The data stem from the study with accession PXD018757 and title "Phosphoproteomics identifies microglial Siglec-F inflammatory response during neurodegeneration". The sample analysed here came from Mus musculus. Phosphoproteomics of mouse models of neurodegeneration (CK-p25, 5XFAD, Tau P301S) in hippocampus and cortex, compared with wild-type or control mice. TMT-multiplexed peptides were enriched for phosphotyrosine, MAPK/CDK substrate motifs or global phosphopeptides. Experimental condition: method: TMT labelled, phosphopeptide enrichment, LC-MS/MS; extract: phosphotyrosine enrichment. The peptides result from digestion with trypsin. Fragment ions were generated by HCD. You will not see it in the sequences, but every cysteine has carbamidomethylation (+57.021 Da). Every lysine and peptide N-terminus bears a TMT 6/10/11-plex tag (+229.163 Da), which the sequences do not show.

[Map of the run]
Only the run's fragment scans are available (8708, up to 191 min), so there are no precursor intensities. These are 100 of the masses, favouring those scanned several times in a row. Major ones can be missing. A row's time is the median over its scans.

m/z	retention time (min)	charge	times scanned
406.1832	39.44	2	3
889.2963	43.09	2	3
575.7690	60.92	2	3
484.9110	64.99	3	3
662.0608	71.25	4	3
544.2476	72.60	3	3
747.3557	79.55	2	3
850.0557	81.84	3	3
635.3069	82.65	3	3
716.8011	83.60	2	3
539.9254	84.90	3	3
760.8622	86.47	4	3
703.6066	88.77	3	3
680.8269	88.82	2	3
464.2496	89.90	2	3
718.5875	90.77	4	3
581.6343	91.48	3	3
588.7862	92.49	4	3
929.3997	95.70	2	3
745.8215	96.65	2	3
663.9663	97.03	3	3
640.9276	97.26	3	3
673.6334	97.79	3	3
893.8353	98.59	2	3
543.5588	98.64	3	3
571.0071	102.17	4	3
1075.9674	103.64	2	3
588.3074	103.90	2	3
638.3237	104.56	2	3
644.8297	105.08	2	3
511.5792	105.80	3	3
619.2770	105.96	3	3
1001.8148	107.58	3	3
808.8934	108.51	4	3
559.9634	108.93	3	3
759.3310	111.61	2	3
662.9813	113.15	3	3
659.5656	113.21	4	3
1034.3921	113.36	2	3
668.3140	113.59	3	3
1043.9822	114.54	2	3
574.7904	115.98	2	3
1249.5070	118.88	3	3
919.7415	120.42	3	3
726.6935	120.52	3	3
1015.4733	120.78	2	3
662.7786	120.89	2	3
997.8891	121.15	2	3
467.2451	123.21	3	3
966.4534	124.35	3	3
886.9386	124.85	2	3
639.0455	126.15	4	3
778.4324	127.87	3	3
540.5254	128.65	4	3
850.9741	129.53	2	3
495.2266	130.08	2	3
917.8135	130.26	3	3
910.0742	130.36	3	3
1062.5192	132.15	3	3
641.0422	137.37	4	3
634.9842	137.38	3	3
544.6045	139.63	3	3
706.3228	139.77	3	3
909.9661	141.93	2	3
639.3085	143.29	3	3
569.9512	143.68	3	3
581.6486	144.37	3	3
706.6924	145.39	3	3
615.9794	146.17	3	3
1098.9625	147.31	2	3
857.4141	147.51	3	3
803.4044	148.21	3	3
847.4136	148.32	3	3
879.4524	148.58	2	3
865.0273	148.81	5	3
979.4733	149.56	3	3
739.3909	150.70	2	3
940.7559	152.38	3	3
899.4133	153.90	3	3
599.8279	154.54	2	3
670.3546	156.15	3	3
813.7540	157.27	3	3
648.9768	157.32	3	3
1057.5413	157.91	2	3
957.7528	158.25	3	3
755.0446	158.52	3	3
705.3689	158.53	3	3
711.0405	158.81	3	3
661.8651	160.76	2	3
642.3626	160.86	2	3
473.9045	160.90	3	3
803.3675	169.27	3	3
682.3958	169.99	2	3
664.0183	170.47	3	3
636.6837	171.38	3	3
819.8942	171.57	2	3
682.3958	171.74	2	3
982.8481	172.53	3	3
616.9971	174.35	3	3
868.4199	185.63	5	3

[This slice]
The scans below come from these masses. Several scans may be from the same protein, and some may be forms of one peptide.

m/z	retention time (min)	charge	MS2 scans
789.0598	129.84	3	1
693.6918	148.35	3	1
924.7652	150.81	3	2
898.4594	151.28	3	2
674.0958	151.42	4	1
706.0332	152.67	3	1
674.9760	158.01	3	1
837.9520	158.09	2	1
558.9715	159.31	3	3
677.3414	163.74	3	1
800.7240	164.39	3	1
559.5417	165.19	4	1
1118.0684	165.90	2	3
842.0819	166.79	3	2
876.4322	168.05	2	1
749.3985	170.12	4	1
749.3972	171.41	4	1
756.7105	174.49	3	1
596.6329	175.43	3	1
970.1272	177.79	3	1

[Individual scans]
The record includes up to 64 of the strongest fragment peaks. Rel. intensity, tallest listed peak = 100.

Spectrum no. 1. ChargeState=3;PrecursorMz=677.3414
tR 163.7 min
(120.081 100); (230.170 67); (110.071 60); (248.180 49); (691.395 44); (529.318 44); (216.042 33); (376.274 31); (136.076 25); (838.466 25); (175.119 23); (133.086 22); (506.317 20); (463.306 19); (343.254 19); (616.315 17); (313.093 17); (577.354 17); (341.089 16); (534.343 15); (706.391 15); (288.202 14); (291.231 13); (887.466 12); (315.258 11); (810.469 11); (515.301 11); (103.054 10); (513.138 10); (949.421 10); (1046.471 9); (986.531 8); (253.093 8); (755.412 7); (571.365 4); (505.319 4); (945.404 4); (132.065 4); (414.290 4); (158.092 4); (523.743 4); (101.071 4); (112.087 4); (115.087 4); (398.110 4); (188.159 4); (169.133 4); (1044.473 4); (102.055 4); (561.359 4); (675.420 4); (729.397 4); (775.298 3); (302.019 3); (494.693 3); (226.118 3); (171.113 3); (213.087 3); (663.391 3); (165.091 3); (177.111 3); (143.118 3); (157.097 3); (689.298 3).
Best hit: SSPDLTGVVAVY[Phospho]EDLR (90%)
Source protein: Target of Myb1 membrane trafficking protein (Tom1, O88746)
What each peak is:
* 102.055 = imm(E)
* 112.087 = imm(R-NH3)
* 136.076 = imm(Y)
* 158.092 = y1-NH3
* 175.119 = y1
* 216.042 = imm(Y(ph))
* 230.170 = intact tag
* 288.202 = y2
* 616.315 = b4
* 729.397 = b5
* 775.298 = y5
* 887.466 = b7
* 945.404 = y7
* 986.531 = b8
* 1044.473 = y8

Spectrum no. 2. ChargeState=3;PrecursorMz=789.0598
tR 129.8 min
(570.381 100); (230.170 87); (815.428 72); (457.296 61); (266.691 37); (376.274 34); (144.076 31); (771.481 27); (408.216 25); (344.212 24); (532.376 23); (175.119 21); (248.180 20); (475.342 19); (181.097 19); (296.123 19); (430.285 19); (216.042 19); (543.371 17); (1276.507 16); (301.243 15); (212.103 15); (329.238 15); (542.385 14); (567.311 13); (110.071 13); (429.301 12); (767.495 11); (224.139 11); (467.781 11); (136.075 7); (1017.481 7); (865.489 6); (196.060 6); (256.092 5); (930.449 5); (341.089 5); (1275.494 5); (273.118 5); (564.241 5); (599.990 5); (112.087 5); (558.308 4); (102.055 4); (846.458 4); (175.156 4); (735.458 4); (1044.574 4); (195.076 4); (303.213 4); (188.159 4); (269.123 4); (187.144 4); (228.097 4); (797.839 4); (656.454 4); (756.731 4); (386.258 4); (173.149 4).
Best hit: VTLLDGSEY[Phospho]GCDVDKR (98%)
Source protein: Band 4.1-like protein 3 (Epb41l3, Q9WV92)
What each peak is:
* 102.055 = imm(E)
* 112.087 = imm(R-NH3)
* 136.075 = imm(Y)
* 175.119 = y1
* 216.042 = imm(Y(ph))
* 230.170 = intact tag
* 266.691 = y2++
* 301.243 = a1
* 329.238 = b1
* 430.285 = b2
* 532.376 = y2
* 543.371 = b3
* 656.454 = b4
* 771.481 = b5
* 797.839 = y11++
* 1044.574 = b8

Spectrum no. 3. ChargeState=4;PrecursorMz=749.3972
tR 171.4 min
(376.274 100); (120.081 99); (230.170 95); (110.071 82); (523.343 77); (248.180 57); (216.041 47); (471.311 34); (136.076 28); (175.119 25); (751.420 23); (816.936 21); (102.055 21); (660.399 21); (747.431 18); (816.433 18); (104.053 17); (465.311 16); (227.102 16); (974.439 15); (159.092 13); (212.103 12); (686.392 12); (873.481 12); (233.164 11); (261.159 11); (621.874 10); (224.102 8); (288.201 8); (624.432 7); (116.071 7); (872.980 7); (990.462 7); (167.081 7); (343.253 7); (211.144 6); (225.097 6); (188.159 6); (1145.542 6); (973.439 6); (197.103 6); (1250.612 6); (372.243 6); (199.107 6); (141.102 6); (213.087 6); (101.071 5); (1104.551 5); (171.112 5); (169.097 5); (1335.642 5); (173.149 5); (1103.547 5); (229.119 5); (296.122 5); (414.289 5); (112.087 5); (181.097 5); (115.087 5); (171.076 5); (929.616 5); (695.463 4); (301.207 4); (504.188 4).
Best hit: LKTQPTDEEMLFIY[Phospho]SHFK (99%)
Source protein: Acyl-CoA-binding protein (Dbi, P31786)
What each peak is:
* 101.071 = imm(Q)
* 102.055 = imm(E)
* 104.053 = imm(M)
* 110.071 = imm(H)
* 120.081 = imm(F)
* 136.076 = imm(Y)
* 171.112 = PT-CO internal
* 181.097 = PT-H2O internal
* 197.103 = SH-CO internal
* 199.107 = PT internal
* 216.041 = imm(Y(ph))
* 225.097 = SH internal
* 230.170 = intact tag
* 233.164 = LF-CO internal
* 261.159 = LF internal
* 343.253 = b1
* 376.274 = y1
* 465.311 = b4++
* 504.188 = FIY[Phospho] internal
* 523.343 = y2
* 621.874 = b7++
* 660.399 = y3
* 686.392 = b8++
* 747.431 = y4
* 816.433 = b10++
* 816.936 = b10++ 13C
* 872.980 = b11++
* 873.481 = b11++ 13C
* 929.616 = b4
* 973.439 = y5-NH3
* 990.462 = y5
* 1103.547 = y6
* 1104.551 = y6 13C
* 1250.612 = y7

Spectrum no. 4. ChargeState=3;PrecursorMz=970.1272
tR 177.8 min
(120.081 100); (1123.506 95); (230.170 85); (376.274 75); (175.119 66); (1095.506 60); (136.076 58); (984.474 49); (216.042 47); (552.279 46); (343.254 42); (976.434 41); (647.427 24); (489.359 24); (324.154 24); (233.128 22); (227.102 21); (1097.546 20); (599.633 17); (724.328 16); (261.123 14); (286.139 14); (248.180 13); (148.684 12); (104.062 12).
Best hit: LFEY[Phospho]GGFPPESNYLFLGDYVDR selected as M+1 (85%)
Source protein: Serine/threonine-protein phosphatase PP1-alpha catalytic subunit (Ppp1ca, P62137) (or a close relative)
What each peak is:
* 120.081 = imm(F)
* 136.076 = imm(Y)
* 175.119 = y1
* 216.042 = imm(Y(ph))
* 227.102 = PE internal
* 230.170 = intact tag
* 286.139 = LGD internal
* 324.154 = PPE internal
* 343.254 = b1
* 552.279 = y4
* 724.328 = y6
* 976.434 = b6
* 984.474 = y8
* 1095.506 = a7
* 1097.546 = y9
* 1123.506 = b7

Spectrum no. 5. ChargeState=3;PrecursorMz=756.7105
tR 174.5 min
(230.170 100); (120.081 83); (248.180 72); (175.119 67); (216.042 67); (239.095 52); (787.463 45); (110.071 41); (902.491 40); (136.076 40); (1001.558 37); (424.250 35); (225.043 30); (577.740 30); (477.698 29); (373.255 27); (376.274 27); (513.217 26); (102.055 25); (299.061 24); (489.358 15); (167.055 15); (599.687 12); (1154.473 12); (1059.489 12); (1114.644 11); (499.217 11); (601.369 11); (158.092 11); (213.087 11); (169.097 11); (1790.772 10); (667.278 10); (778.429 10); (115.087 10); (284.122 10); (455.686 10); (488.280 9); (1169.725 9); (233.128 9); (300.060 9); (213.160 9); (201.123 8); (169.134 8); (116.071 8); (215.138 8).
Best hit: GHY[Phospho]TEGAELVDSVLDVVR (99%)
Source protein: Tubulin beta-2A chain (Tubb2a, Q7TMM9) (or a close relative)
What each peak is:
* 102.055 = imm(E)
* 110.071 = imm(H)
* 136.076 = imm(Y)
* 158.092 = y1-NH3
* 175.119 = y1
* 213.160 = LV internal
* 216.042 = imm(Y(ph))
* 230.170 = intact tag
* 373.255 = y3
* 424.250 = b2
* 477.698 = b6++
* 488.280 = y4
* 513.217 = b7++
* 577.740 = b8++
* 601.369 = y5
* 667.278 = b3
* 787.463 = y7
* 902.491 = y8
* 1001.558 = y9
* 1114.644 = y10
* 1154.473 = b8

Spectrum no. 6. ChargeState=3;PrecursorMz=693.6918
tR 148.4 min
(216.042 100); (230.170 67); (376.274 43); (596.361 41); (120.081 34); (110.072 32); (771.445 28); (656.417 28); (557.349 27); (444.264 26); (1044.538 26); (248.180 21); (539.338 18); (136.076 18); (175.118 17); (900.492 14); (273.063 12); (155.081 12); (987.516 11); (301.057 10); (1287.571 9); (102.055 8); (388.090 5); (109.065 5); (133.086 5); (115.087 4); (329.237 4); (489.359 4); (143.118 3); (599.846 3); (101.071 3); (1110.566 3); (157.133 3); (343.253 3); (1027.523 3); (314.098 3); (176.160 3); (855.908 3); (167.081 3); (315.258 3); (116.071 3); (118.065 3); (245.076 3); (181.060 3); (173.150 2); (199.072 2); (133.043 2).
Best hit: VDLVDESGY[Phospho]VPGYK (98%)
Source protein: Tubulin polymerization-promoting protein (Tppp, Q7TQD2)
What each peak is:
* 102.055 = imm(E)
* 136.076 = imm(Y)
* 155.081 = PG internal
* 216.042 = imm(Y(ph))
* 230.170 = intact tag
* 245.076 = DE internal
* 273.063 = GY[Phospho]-CO internal
* 301.057 = GY[Phospho] internal
* 329.237 = b1
* 376.274 = y1
* 388.090 = SGY[Phospho] internal
* 444.264 = b2
* 539.338 = y2
* 557.349 = b3
* 596.361 = y3
* 656.417 = b4
* 771.445 = b5
* 900.492 = b6
* 987.516 = b7
* 1044.538 = b8
* 1287.571 = b9

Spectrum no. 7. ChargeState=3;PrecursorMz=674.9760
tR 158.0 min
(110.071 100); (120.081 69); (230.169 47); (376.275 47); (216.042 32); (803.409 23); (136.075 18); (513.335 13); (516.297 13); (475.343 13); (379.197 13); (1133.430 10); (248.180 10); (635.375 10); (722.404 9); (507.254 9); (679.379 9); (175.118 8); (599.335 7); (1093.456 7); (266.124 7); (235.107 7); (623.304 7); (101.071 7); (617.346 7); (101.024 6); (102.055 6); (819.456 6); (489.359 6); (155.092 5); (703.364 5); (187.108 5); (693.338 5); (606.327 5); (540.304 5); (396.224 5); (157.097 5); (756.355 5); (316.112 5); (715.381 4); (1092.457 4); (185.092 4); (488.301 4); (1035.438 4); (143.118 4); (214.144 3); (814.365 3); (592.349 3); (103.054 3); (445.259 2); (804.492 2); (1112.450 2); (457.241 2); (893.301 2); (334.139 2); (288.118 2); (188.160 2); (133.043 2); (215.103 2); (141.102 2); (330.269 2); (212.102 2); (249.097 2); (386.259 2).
Best hit: YFYFY[Phospho]NTGLQNQR (85%)
Source protein: Prolyl endopeptidase (Prep, Q9QUR6)
What each peak is:
* 101.071 = imm(Q)
* 120.081 = imm(F)
* 136.075 = imm(Y)
* 175.118 = y1
* 216.042 = imm(Y(ph))
* 230.169 = intact tag
* 540.304 = b2
* 703.364 = b3
* 715.381 = y6
* 1093.456 = b5

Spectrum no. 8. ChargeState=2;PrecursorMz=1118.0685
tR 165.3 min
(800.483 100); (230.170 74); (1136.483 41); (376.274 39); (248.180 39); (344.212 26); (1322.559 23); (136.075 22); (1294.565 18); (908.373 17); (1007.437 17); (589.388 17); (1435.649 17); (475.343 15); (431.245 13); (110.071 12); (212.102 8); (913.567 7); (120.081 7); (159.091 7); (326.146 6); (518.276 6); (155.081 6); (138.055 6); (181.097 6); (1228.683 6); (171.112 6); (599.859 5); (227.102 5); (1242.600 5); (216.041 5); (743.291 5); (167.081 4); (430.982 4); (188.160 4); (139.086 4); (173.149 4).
Best hit: NSSY[Phospho]FVEWIPNNVK (99%)
Source protein: Tubulin beta-2A chain (Tubb2a, Q7TMM9) (or a close relative)
What each peak is:
* 120.081 = imm(F)
* 136.075 = imm(Y)
* 159.091 = imm(W)
* 212.102 = PN internal
* 216.041 = imm(Y(ph))
* 230.170 = intact tag
* 326.146 = PNN internal
* 344.212 = b1
* 376.274 = y1
* 431.245 = b2
* 475.343 = y2
* 518.276 = b3
* 589.388 = y3
* 743.291 = b4-H2O
* 800.483 = y5
* 908.373 = b5
* 913.567 = y6
* 1007.437 = b6
* 1136.483 = b7
* 1228.683 = y8
* 1294.565 = a8
* 1322.559 = b8
* 1435.649 = b9

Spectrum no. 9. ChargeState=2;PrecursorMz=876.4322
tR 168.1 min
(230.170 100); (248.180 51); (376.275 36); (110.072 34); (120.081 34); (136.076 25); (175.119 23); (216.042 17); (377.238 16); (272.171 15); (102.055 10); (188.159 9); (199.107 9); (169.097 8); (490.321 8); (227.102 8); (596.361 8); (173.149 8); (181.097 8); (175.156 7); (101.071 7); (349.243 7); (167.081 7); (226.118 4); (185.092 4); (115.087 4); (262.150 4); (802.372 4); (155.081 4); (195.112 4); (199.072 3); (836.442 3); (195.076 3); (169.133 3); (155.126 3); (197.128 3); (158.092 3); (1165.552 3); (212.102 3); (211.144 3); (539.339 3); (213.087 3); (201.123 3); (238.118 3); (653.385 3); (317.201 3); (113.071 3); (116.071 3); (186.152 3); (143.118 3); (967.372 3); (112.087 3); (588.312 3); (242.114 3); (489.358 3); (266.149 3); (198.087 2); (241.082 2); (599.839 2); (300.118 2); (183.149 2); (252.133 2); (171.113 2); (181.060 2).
Best hit: FLYY[Phospho]EMGYK (95%)
Source protein: Glycerol-3-phosphate dehydrogenase, mitochondrial (Gpd2, Q64521)
What each peak is:
* 102.055 = imm(E)
* 120.081 = imm(F)
* 136.076 = imm(Y)
* 216.042 = imm(Y(ph))
* 230.170 = intact tag
* 349.243 = a1
* 376.275 = y1
* 377.238 = b1
* 490.321 = b2
* 539.339 = y2
* 596.361 = y3
* 653.385 = b3

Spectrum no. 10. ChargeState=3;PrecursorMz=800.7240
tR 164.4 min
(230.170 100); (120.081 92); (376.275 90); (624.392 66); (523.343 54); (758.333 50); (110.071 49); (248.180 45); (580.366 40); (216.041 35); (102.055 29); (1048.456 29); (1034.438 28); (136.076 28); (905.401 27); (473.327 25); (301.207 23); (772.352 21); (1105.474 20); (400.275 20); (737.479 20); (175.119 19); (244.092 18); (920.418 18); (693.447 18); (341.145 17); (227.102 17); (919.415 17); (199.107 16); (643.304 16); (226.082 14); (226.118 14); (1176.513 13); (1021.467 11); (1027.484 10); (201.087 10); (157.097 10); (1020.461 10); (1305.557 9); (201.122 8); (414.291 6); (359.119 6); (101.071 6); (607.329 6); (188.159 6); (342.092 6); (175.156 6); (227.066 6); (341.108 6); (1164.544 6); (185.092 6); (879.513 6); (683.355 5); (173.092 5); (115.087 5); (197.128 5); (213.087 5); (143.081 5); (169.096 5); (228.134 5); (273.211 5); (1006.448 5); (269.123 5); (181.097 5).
Best hit: AVY[Phospho]DFEAAEDNELTFK (99%)
Source protein: Signal transducing adapter molecule 1 (Stam, P70297)
What each peak is:
* 102.055 = imm(E)
* 115.087 = AA-CO internal
* 120.081 = imm(F)
* 136.076 = imm(Y)
* 143.081 = AA internal
* 173.092 = EA-CO internal
* 201.087 = EA internal
* 216.041 = imm(Y(ph))
* 226.082 = NE-H2O internal
* 230.170 = intact tag
* 244.092 = NE internal
* 273.211 = a1
* 301.207 = b1
* 341.108 = EDN-H2O internal
* 359.119 = EDN internal
* 376.275 = y1
* 400.275 = b2
* 523.343 = y2
* 624.392 = y3
* 643.304 = b3
* 737.479 = y4
* 758.333 = b4
* 905.401 = b5
* 1006.448 = a6
* 1034.438 = b6
* 1105.474 = b7
* 1176.513 = b8
* 1305.557 = b9

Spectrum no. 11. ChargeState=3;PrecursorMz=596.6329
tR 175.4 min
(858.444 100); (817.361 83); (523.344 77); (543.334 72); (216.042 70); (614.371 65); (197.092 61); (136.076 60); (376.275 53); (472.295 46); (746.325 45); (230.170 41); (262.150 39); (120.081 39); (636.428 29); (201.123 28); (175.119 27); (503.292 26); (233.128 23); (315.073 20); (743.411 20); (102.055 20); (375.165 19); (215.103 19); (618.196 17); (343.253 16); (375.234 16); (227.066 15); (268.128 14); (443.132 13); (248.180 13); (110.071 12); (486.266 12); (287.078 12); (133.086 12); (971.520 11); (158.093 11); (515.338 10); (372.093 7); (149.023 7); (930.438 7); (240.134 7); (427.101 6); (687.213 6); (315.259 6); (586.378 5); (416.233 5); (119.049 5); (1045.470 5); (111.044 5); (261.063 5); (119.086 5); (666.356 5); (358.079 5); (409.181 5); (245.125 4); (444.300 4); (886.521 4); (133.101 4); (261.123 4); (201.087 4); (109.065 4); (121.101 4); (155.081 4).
Best hit: LEAAEDIAY[Phospho]QLSR (99%)
Source protein: Prohibitin 1 (Phb1, P67778)
What each peak is:
* 102.055 = imm(E)
* 136.076 = imm(Y)
* 158.093 = y1-NH3
* 175.119 = y1
* 201.087 = EA internal
* 201.123 = LS internal
* 216.042 = imm(Y(ph))
* 230.170 = intact tag
* 245.125 = y2-NH3
* 262.150 = y2
* 287.078 = AY[Phospho]-CO internal
* 315.073 = AY[Phospho] internal
* 315.259 = a1
* 343.253 = b1
* 372.093 = Y[Phospho]Q internal
* 375.234 = y3
* 409.181 = y6++
* 443.132 = AY[Phospho]Q internal
* 444.300 = a2
* 472.295 = b2
* 486.266 = y4-NH3
* 503.292 = y4
* 515.338 = a3
* 543.334 = b3
* 586.378 = a4
* 614.371 = b4
* 743.411 = b5
* 746.325 = y5
* 817.361 = y6
* 858.444 = b6
* 930.438 = y7
* 971.520 = b7
* 1045.470 = y8

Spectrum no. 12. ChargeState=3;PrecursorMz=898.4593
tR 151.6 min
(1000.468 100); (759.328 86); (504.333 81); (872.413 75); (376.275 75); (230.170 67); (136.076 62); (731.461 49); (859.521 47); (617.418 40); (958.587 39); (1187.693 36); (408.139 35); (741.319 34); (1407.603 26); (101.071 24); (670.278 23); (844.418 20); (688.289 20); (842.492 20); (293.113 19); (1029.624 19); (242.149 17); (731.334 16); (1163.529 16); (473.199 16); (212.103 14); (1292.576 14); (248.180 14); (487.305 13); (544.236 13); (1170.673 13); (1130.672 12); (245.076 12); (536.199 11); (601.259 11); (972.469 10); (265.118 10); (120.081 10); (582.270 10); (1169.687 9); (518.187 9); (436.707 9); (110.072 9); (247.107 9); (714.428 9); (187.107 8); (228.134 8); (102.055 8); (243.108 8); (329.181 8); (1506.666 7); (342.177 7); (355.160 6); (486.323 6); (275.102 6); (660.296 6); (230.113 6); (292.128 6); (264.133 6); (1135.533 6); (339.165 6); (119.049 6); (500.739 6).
Best hit: Y[Phospho]AGSALQYEDVGTAVQNLQK (99%)
Source protein: Vacuolar protein sorting-associated protein VTA1 homolog (Vta1, Q9CR26)
What each peak is:
* 101.071 = imm(Q)
* 102.055 = imm(E)
* 136.076 = imm(Y)
* 212.103 = GTA-H2O internal
* 228.134 = VQ internal
* 230.113 = GTA internal
* 230.170 = intact tag
* 242.149 = LQ internal
* 243.108 = QN internal
* 245.076 = ED internal
* 264.133 = QY-CO internal
* 265.118 = YE-CO internal
* 275.102 = YE-H2O internal
* 292.128 = QY internal
* 293.113 = YE internal
* 329.181 = GSAL internal
* 342.177 = VQN internal
* 376.275 = y1
* 408.139 = YED internal
* 473.199 = b1
* 486.323 = y2-H2O
* 487.305 = y2-NH3
* 504.333 = y2
* 536.199 = QYED internal
* 544.236 = b2
* 601.259 = b3
* 617.418 = y3
* 660.296 = a4
* 670.278 = b4-H2O
* 688.289 = b4
* 714.428 = y4-NH3
* 731.334 = a5
* 731.461 = y4
* 741.319 = b5-H2O
* 759.328 = b5
* 842.492 = y5-NH3
* 844.418 = a6
* 859.521 = y5
* 872.413 = b6
* 958.587 = y6
* 972.469 = a7
* 1000.468 = b7
* 1029.624 = y7
* 1130.672 = y8
* 1135.533 = a8
* 1163.529 = b8
* 1169.687 = y9-H2O
* 1170.673 = y9-NH3
* 1187.693 = y9
* 1292.576 = b9
* 1407.603 = b10
* 1506.666 = b11

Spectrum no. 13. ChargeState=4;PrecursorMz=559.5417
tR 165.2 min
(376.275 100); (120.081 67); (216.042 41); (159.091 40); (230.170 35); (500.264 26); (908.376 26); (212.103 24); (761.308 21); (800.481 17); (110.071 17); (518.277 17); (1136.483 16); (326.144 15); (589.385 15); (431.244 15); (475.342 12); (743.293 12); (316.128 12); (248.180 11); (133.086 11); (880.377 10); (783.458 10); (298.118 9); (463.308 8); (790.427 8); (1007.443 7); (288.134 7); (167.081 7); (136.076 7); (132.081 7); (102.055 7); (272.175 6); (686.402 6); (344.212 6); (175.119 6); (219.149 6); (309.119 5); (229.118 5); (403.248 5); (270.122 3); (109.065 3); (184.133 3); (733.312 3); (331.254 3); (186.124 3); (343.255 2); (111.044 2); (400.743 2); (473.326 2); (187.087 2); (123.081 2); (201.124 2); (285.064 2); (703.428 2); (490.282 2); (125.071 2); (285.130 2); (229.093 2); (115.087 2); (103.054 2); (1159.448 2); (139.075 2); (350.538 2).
The same neutral mass as scan 8, at another charge and at about the same time. Recurring here: that scan's b3, b5, b6, b7, y1, y2, y3 and y5.
Best hit: NSSY[Phospho]FVEWIPNNVK (99%)
Source protein: Tubulin beta-2A chain (Tubb2a, Q7TMM9) (or a close relative)
What each peak is:
* 102.055 = imm(E)
* 120.081 = imm(F)
* 136.076 = imm(Y)
* 159.091 = imm(W)
* 201.124 = VE-CO internal
* 212.103 = PN internal
* 216.042 = imm(Y(ph))
* 229.093 = NN internal
* 229.118 = VE internal
* 230.170 = intact tag
* 288.134 = EW-CO internal
* 298.118 = EW-H2O internal
* 316.128 = EW internal
* 326.144 = PNN internal
* 344.212 = b1
* 376.275 = y1
* 400.743 = y5++
* 403.248 = a2
* 431.244 = b2
* 475.342 = y2
* 490.282 = a3
* 500.264 = b3-H2O
* 518.277 = b3
* 589.385 = y3
* 686.402 = y4-NH3
* 703.428 = y4
* 733.312 = a4
* 743.293 = b4-H2O
* 761.308 = b4
* 783.458 = y5-NH3
* 800.481 = y5
* 880.377 = a5
* 908.376 = b5
* 1007.443 = b6
* 1136.483 = b7

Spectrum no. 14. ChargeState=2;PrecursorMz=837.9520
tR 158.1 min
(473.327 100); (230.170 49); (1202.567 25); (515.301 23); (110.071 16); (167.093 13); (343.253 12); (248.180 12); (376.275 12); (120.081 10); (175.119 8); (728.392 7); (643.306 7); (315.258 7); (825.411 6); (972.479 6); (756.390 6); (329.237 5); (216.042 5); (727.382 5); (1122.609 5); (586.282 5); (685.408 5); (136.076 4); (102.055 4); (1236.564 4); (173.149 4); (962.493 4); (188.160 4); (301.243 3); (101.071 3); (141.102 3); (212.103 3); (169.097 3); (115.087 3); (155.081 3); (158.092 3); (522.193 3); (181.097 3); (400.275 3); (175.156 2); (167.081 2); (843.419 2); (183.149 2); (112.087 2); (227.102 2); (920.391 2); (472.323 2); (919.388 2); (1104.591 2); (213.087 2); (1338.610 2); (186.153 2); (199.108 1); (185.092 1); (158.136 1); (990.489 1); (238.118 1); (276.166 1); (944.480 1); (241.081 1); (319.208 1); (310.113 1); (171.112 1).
Best hit: IY[Phospho]GISFPDPK (99%)
Source protein: Threonine--tRNA ligase 1, cytoplasmic (Tars1, Q9D0R2)
What each peak is:
* 120.081 = imm(F)
* 136.076 = imm(Y)
* 171.112 = GI internal
* 185.092 = PD-CO internal
* 213.087 = PD internal
* 216.042 = imm(Y(ph))
* 230.170 = intact tag
* 315.258 = a1
* 343.253 = b1
* 376.275 = y1
* 473.327 = y2
* 586.282 = b2
* 643.306 = b3
* 685.408 = y4
* 728.392 = a4
* 756.390 = b4
* 825.411 = b5-H2O
* 843.419 = b5
* 962.493 = a6
* 972.479 = b6-H2O
* 990.489 = b6
* 1202.567 = b8

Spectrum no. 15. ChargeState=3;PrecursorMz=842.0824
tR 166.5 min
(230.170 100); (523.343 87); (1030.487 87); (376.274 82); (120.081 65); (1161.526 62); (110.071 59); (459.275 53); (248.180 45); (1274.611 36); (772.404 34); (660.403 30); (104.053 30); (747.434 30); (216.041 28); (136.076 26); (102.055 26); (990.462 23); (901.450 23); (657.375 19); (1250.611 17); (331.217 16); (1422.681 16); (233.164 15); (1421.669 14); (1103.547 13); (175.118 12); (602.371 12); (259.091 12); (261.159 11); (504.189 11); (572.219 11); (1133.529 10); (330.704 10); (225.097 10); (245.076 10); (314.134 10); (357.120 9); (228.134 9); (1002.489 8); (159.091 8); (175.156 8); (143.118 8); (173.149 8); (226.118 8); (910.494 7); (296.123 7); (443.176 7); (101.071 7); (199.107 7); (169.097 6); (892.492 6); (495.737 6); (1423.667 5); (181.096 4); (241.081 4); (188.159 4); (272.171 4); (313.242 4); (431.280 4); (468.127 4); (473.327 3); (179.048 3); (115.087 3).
Compared with scan 3, the neutral mass is about 470.33 Da lighter. Recurring here: that scan's y1, y2, y3, y4, y5, y6 and y7. Moved by the same mass: scan 3's b4 to 459.275 (b2 here).
Best hit: TQPTDEEMLFIY[Phospho]SHFK (99%)
Source protein: Acyl-CoA-binding protein (Dbi, P31786)
What each peak is:
* 101.071 = imm(Q)
* 102.055 = imm(E)
* 104.053 = imm(M)
* 110.071 = imm(H)
* 120.081 = imm(F)
* 136.076 = imm(Y)
* 181.096 = PT-H2O internal
* 199.107 = PT internal
* 216.041 = imm(Y(ph))
* 225.097 = SH internal
* 226.118 = QP internal
* 230.170 = intact tag
* 233.164 = LF-CO internal
* 241.081 = EE-H2O internal
* 245.076 = DE internal
* 259.091 = EE internal
* 261.159 = LF internal
* 296.123 = PTD-H2O internal
* 314.134 = PTD internal
* 330.704 = y3++
* 331.217 = b1
* 357.120 = IY[Phospho] internal
* 376.274 = y1
* 431.280 = a2
* 443.176 = PTDE internal
* 459.275 = b2
* 468.127 = Y[Phospho]SH internal
* 495.737 = y5++
* 504.189 = FIY[Phospho] internal
* 523.343 = y2
* 572.219 = PTDEE internal
* 657.375 = b4
* 660.403 = y3
* 747.434 = y4
* 772.404 = b5
* 901.450 = b6
* 990.462 = y5
* 1002.489 = a7
* 1030.487 = b7
* 1103.547 = y6
* 1133.529 = a8
* 1161.526 = b8
* 1250.611 = y7
* 1274.611 = b9
* 1421.669 = b10
* 1422.681 = b10 13C

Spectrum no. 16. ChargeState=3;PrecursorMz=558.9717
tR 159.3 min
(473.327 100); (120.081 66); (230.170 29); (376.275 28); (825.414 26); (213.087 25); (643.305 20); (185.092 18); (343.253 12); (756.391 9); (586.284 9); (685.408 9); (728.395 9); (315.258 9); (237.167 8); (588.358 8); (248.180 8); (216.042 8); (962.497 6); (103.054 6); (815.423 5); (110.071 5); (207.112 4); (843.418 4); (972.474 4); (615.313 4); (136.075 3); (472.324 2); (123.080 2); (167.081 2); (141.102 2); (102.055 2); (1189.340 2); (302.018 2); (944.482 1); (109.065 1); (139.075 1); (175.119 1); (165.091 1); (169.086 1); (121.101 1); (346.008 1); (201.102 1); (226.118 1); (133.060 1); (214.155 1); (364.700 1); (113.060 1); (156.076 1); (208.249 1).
Same neutral mass as scan 14, in a different charge state. Recurring here: scan 14's b1, b2, b3, b4, b5, y1, y2 and y4.
Best hit: IY[Phospho]GISFPDPK (99%)
Source protein: Threonine--tRNA ligase 1, cytoplasmic (Tars1, Q9D0R2)
What each peak is:
* 120.081 = imm(F)
* 136.075 = imm(Y)
* 185.092 = PD-CO internal
* 213.087 = PD internal
* 216.042 = imm(Y(ph))
* 230.170 = intact tag
* 237.167 = y2++
* 315.258 = a1
* 343.253 = b1
* 376.275 = y1
* 473.327 = y2
* 586.284 = b2
* 588.358 = y3
* 615.313 = a3
* 643.305 = b3
* 685.408 = y4
* 728.395 = a4
* 756.391 = b4
* 815.423 = a5
* 825.414 = b5-H2O
* 843.418 = b5
* 972.474 = b6-H2O

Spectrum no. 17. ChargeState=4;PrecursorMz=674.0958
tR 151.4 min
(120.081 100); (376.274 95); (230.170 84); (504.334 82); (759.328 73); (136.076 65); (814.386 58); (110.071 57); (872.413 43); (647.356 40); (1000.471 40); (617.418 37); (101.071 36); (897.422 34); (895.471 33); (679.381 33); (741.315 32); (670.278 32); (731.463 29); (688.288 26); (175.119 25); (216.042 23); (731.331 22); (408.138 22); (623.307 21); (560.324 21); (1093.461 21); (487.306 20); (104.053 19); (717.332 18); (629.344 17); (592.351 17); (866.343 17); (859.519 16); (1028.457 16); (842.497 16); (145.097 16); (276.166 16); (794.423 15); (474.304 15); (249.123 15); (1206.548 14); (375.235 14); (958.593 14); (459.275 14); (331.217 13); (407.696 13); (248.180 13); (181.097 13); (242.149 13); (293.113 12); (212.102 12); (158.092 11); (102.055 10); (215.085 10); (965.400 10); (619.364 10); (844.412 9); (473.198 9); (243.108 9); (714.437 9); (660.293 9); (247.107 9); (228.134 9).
Same neutral mass as scan 12, at another charge and at about the same time. Recurring here: scan 12's b6, b7, y1, y2, y3, y4, y5 and y6.
Best hit: Y[Phospho]AGSALQYEDVGTAVQNLQK (99%)
Source protein: Vacuolar protein sorting-associated protein VTA1 homolog (Vta1, Q9CR26)
What each peak is:
* 101.071 = imm(Q)
* 102.055 = imm(E)
* 136.076 = imm(Y)
* 216.042 = imm(Y(ph))
* 230.170 = intact tag
* 376.274 = y1
* 408.138 = YED internal
* 473.198 = b1
* 487.306 = y2-NH3
* 504.334 = y2
* 617.418 = y3
* 660.293 = a4
* 670.278 = b4-H2O
* 688.288 = b4
* 714.437 = y4-NH3
* 731.331 = a5
* 731.463 = y4
* 741.315 = b5-H2O
* 759.328 = b5
* 842.497 = y5-NH3
* 844.412 = a6
* 859.519 = y5
* 872.413 = b6
* 958.593 = y6
* 1000.471 = b7

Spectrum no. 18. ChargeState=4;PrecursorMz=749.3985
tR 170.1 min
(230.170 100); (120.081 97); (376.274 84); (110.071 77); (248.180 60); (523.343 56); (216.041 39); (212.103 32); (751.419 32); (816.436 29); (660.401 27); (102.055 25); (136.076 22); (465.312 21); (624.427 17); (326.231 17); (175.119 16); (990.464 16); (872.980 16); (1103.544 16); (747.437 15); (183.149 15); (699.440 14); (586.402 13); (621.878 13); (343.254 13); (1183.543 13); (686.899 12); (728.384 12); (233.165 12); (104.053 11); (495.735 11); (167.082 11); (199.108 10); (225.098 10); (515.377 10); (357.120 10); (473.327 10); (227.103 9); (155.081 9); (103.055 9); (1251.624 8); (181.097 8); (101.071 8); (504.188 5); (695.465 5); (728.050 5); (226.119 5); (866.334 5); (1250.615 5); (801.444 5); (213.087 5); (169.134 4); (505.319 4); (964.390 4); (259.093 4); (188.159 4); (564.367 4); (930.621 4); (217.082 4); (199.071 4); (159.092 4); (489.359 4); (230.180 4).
Same precursor as scan 3. Recurring here: scan 3's b11++, y1, y2, y3, y4, y5, y6 and y7.
Best hit: LKTQPTDEEMLFIY[Phospho]SHFK (99%)
Source protein: Acyl-CoA-binding protein (Dbi, P31786)
What each peak is:
* 101.071 = imm(Q)
* 102.055 = imm(E)
* 104.053 = imm(M)
* 110.071 = imm(H)
* 120.081 = imm(F)
* 136.076 = imm(Y)
* 181.097 = PT-H2O internal
* 199.071 = TD-H2O internal
* 199.108 = PT internal
* 216.041 = imm(Y(ph))
* 217.082 = TD internal
* 225.098 = SH internal
* 226.119 = QP internal
* 230.170 = intact tag
* 259.093 = EE internal
* 343.254 = b1
* 357.120 = IY[Phospho] internal
* 376.274 = y1
* 465.312 = b4++
* 495.735 = y5++
* 504.188 = FIY[Phospho] internal
* 523.343 = y2
* 564.367 = b6++
* 621.878 = b7++
* 660.401 = y3
* 747.437 = y4
* 816.436 = b10++
* 872.980 = b11++
* 990.464 = y5
* 1103.544 = y6
* 1250.615 = y7

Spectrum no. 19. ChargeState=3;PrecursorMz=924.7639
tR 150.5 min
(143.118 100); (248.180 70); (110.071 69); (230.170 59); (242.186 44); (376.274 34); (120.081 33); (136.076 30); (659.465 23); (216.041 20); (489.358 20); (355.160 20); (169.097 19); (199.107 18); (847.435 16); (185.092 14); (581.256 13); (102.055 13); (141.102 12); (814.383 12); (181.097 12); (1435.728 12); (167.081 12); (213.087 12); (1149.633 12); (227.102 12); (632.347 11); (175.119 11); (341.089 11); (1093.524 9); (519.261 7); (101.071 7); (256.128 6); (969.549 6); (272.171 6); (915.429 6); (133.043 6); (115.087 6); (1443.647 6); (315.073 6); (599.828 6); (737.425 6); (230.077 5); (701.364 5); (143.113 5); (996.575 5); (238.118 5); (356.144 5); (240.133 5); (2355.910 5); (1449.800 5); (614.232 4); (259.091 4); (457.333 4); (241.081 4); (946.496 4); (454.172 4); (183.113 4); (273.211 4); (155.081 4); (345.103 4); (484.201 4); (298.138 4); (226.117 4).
Best hit: no confident match

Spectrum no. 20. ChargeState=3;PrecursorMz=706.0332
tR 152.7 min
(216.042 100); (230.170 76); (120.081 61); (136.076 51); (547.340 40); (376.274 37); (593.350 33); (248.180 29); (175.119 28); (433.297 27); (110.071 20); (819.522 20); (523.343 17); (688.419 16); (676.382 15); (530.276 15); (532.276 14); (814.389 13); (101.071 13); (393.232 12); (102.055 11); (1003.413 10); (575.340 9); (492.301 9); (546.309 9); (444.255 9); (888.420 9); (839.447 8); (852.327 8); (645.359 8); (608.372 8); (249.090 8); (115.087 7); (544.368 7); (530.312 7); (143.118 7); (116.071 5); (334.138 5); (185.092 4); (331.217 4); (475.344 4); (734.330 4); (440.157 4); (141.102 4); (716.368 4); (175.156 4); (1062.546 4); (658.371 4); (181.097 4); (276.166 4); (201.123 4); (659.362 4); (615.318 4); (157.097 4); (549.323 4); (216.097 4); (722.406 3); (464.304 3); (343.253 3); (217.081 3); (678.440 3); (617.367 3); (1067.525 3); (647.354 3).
Best hit: YVTLIY[Phospho]TNYENGK (95%)
Source protein: Glutathione S-transferase P 1 (Gstp1, P19157)
What each peak is:
* 102.055 = imm(E)
* 136.076 = imm(Y)
* 216.042 = imm(Y(ph))
* 230.170 = intact tag
* 376.274 = y1
* 393.232 = b1
* 433.297 = y2
* 464.304 = a2
* 492.301 = b2
* 530.312 = y3-NH3
* 547.340 = y3
* 575.340 = b3-H2O
* 593.350 = b3
* 658.371 = y4-H2O
* 659.362 = y4-NH3
* 676.382 = y4
* 688.419 = b4-H2O
* 819.522 = b5
* 839.447 = y5
* 1062.546 = b6

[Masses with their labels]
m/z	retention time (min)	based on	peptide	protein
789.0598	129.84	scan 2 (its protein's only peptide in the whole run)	VTLLDGSEY[Phospho]GCDVDKR	Epb41l3 (rests on one peptide)
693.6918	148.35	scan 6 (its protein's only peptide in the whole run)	VDLVDESGY[Phospho]VPGYK	Tppp (rests on one peptide)
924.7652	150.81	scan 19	unlabelled	-
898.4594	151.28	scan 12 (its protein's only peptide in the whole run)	Y[Phospho]AGSALQYEDVGTAVQNLQK	Vta1 (rests on one peptide)
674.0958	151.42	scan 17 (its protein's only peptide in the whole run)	Y[Phospho]AGSALQYEDVGTAVQNLQK	Vta1 (rests on one peptide)
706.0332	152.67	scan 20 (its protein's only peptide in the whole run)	YVTLIY[Phospho]TNYENGK	Gstp1 (rests on one peptide)
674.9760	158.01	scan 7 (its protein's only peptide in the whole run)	YFYFY[Phospho]NTGLQNQR	Prep (rests on one peptide)
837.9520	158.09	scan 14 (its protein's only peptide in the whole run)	IY[Phospho]GISFPDPK	Tars1 (rests on one peptide)
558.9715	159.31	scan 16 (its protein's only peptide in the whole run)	IY[Phospho]GISFPDPK	Tars1 (rests on one peptide)
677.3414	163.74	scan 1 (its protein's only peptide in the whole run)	SSPDLTGVVAVY[Phospho]EDLR	Tom1 (rests on one peptide)
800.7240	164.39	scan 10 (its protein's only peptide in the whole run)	AVY[Phospho]DFEAAEDNELTFK	Stam (rests on one peptide)
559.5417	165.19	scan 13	NSSY[Phospho]FVEWIPNNVK	Tubb2a (or a close relative)
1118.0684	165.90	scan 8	NSSY[Phospho]FVEWIPNNVK	Tubb2a (or a close relative)
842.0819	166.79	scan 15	TQPTDEEMLFIY[Phospho]SHFK	Dbi
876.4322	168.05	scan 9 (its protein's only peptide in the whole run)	FLYY[Phospho]EMGYK	Gpd2 (rests on one peptide)
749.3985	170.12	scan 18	LKTQPTDEEMLFIY[Phospho]SHFK	Dbi
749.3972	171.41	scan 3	LKTQPTDEEMLFIY[Phospho]SHFK	Dbi
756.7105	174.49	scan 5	GHY[Phospho]TEGAELVDSVLDVVR	Tubb2a (or a close relative)
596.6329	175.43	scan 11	LEAAEDIAY[Phospho]QLSR	Phb1
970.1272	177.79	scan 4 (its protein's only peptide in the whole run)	LFEY[Phospho]GGFPPESNYLFLGDYVDR selected as M+1	Ppp1ca (or a close relative) (rests on one peptide)

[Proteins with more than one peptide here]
- Scans 3, 15 and 18: 2 peptides of Acyl-CoA-binding protein (Dbi, P31786). These scans cover residues 16-33 of its 87 residues.
- Scans 5, 8 and 13: 2 peptides of Tubulin beta-2A chain (Tubb2a, Q7TMM9). These scans cover residues 104-121 and 337-350 of its 445 residues. Each could also come from a close relative.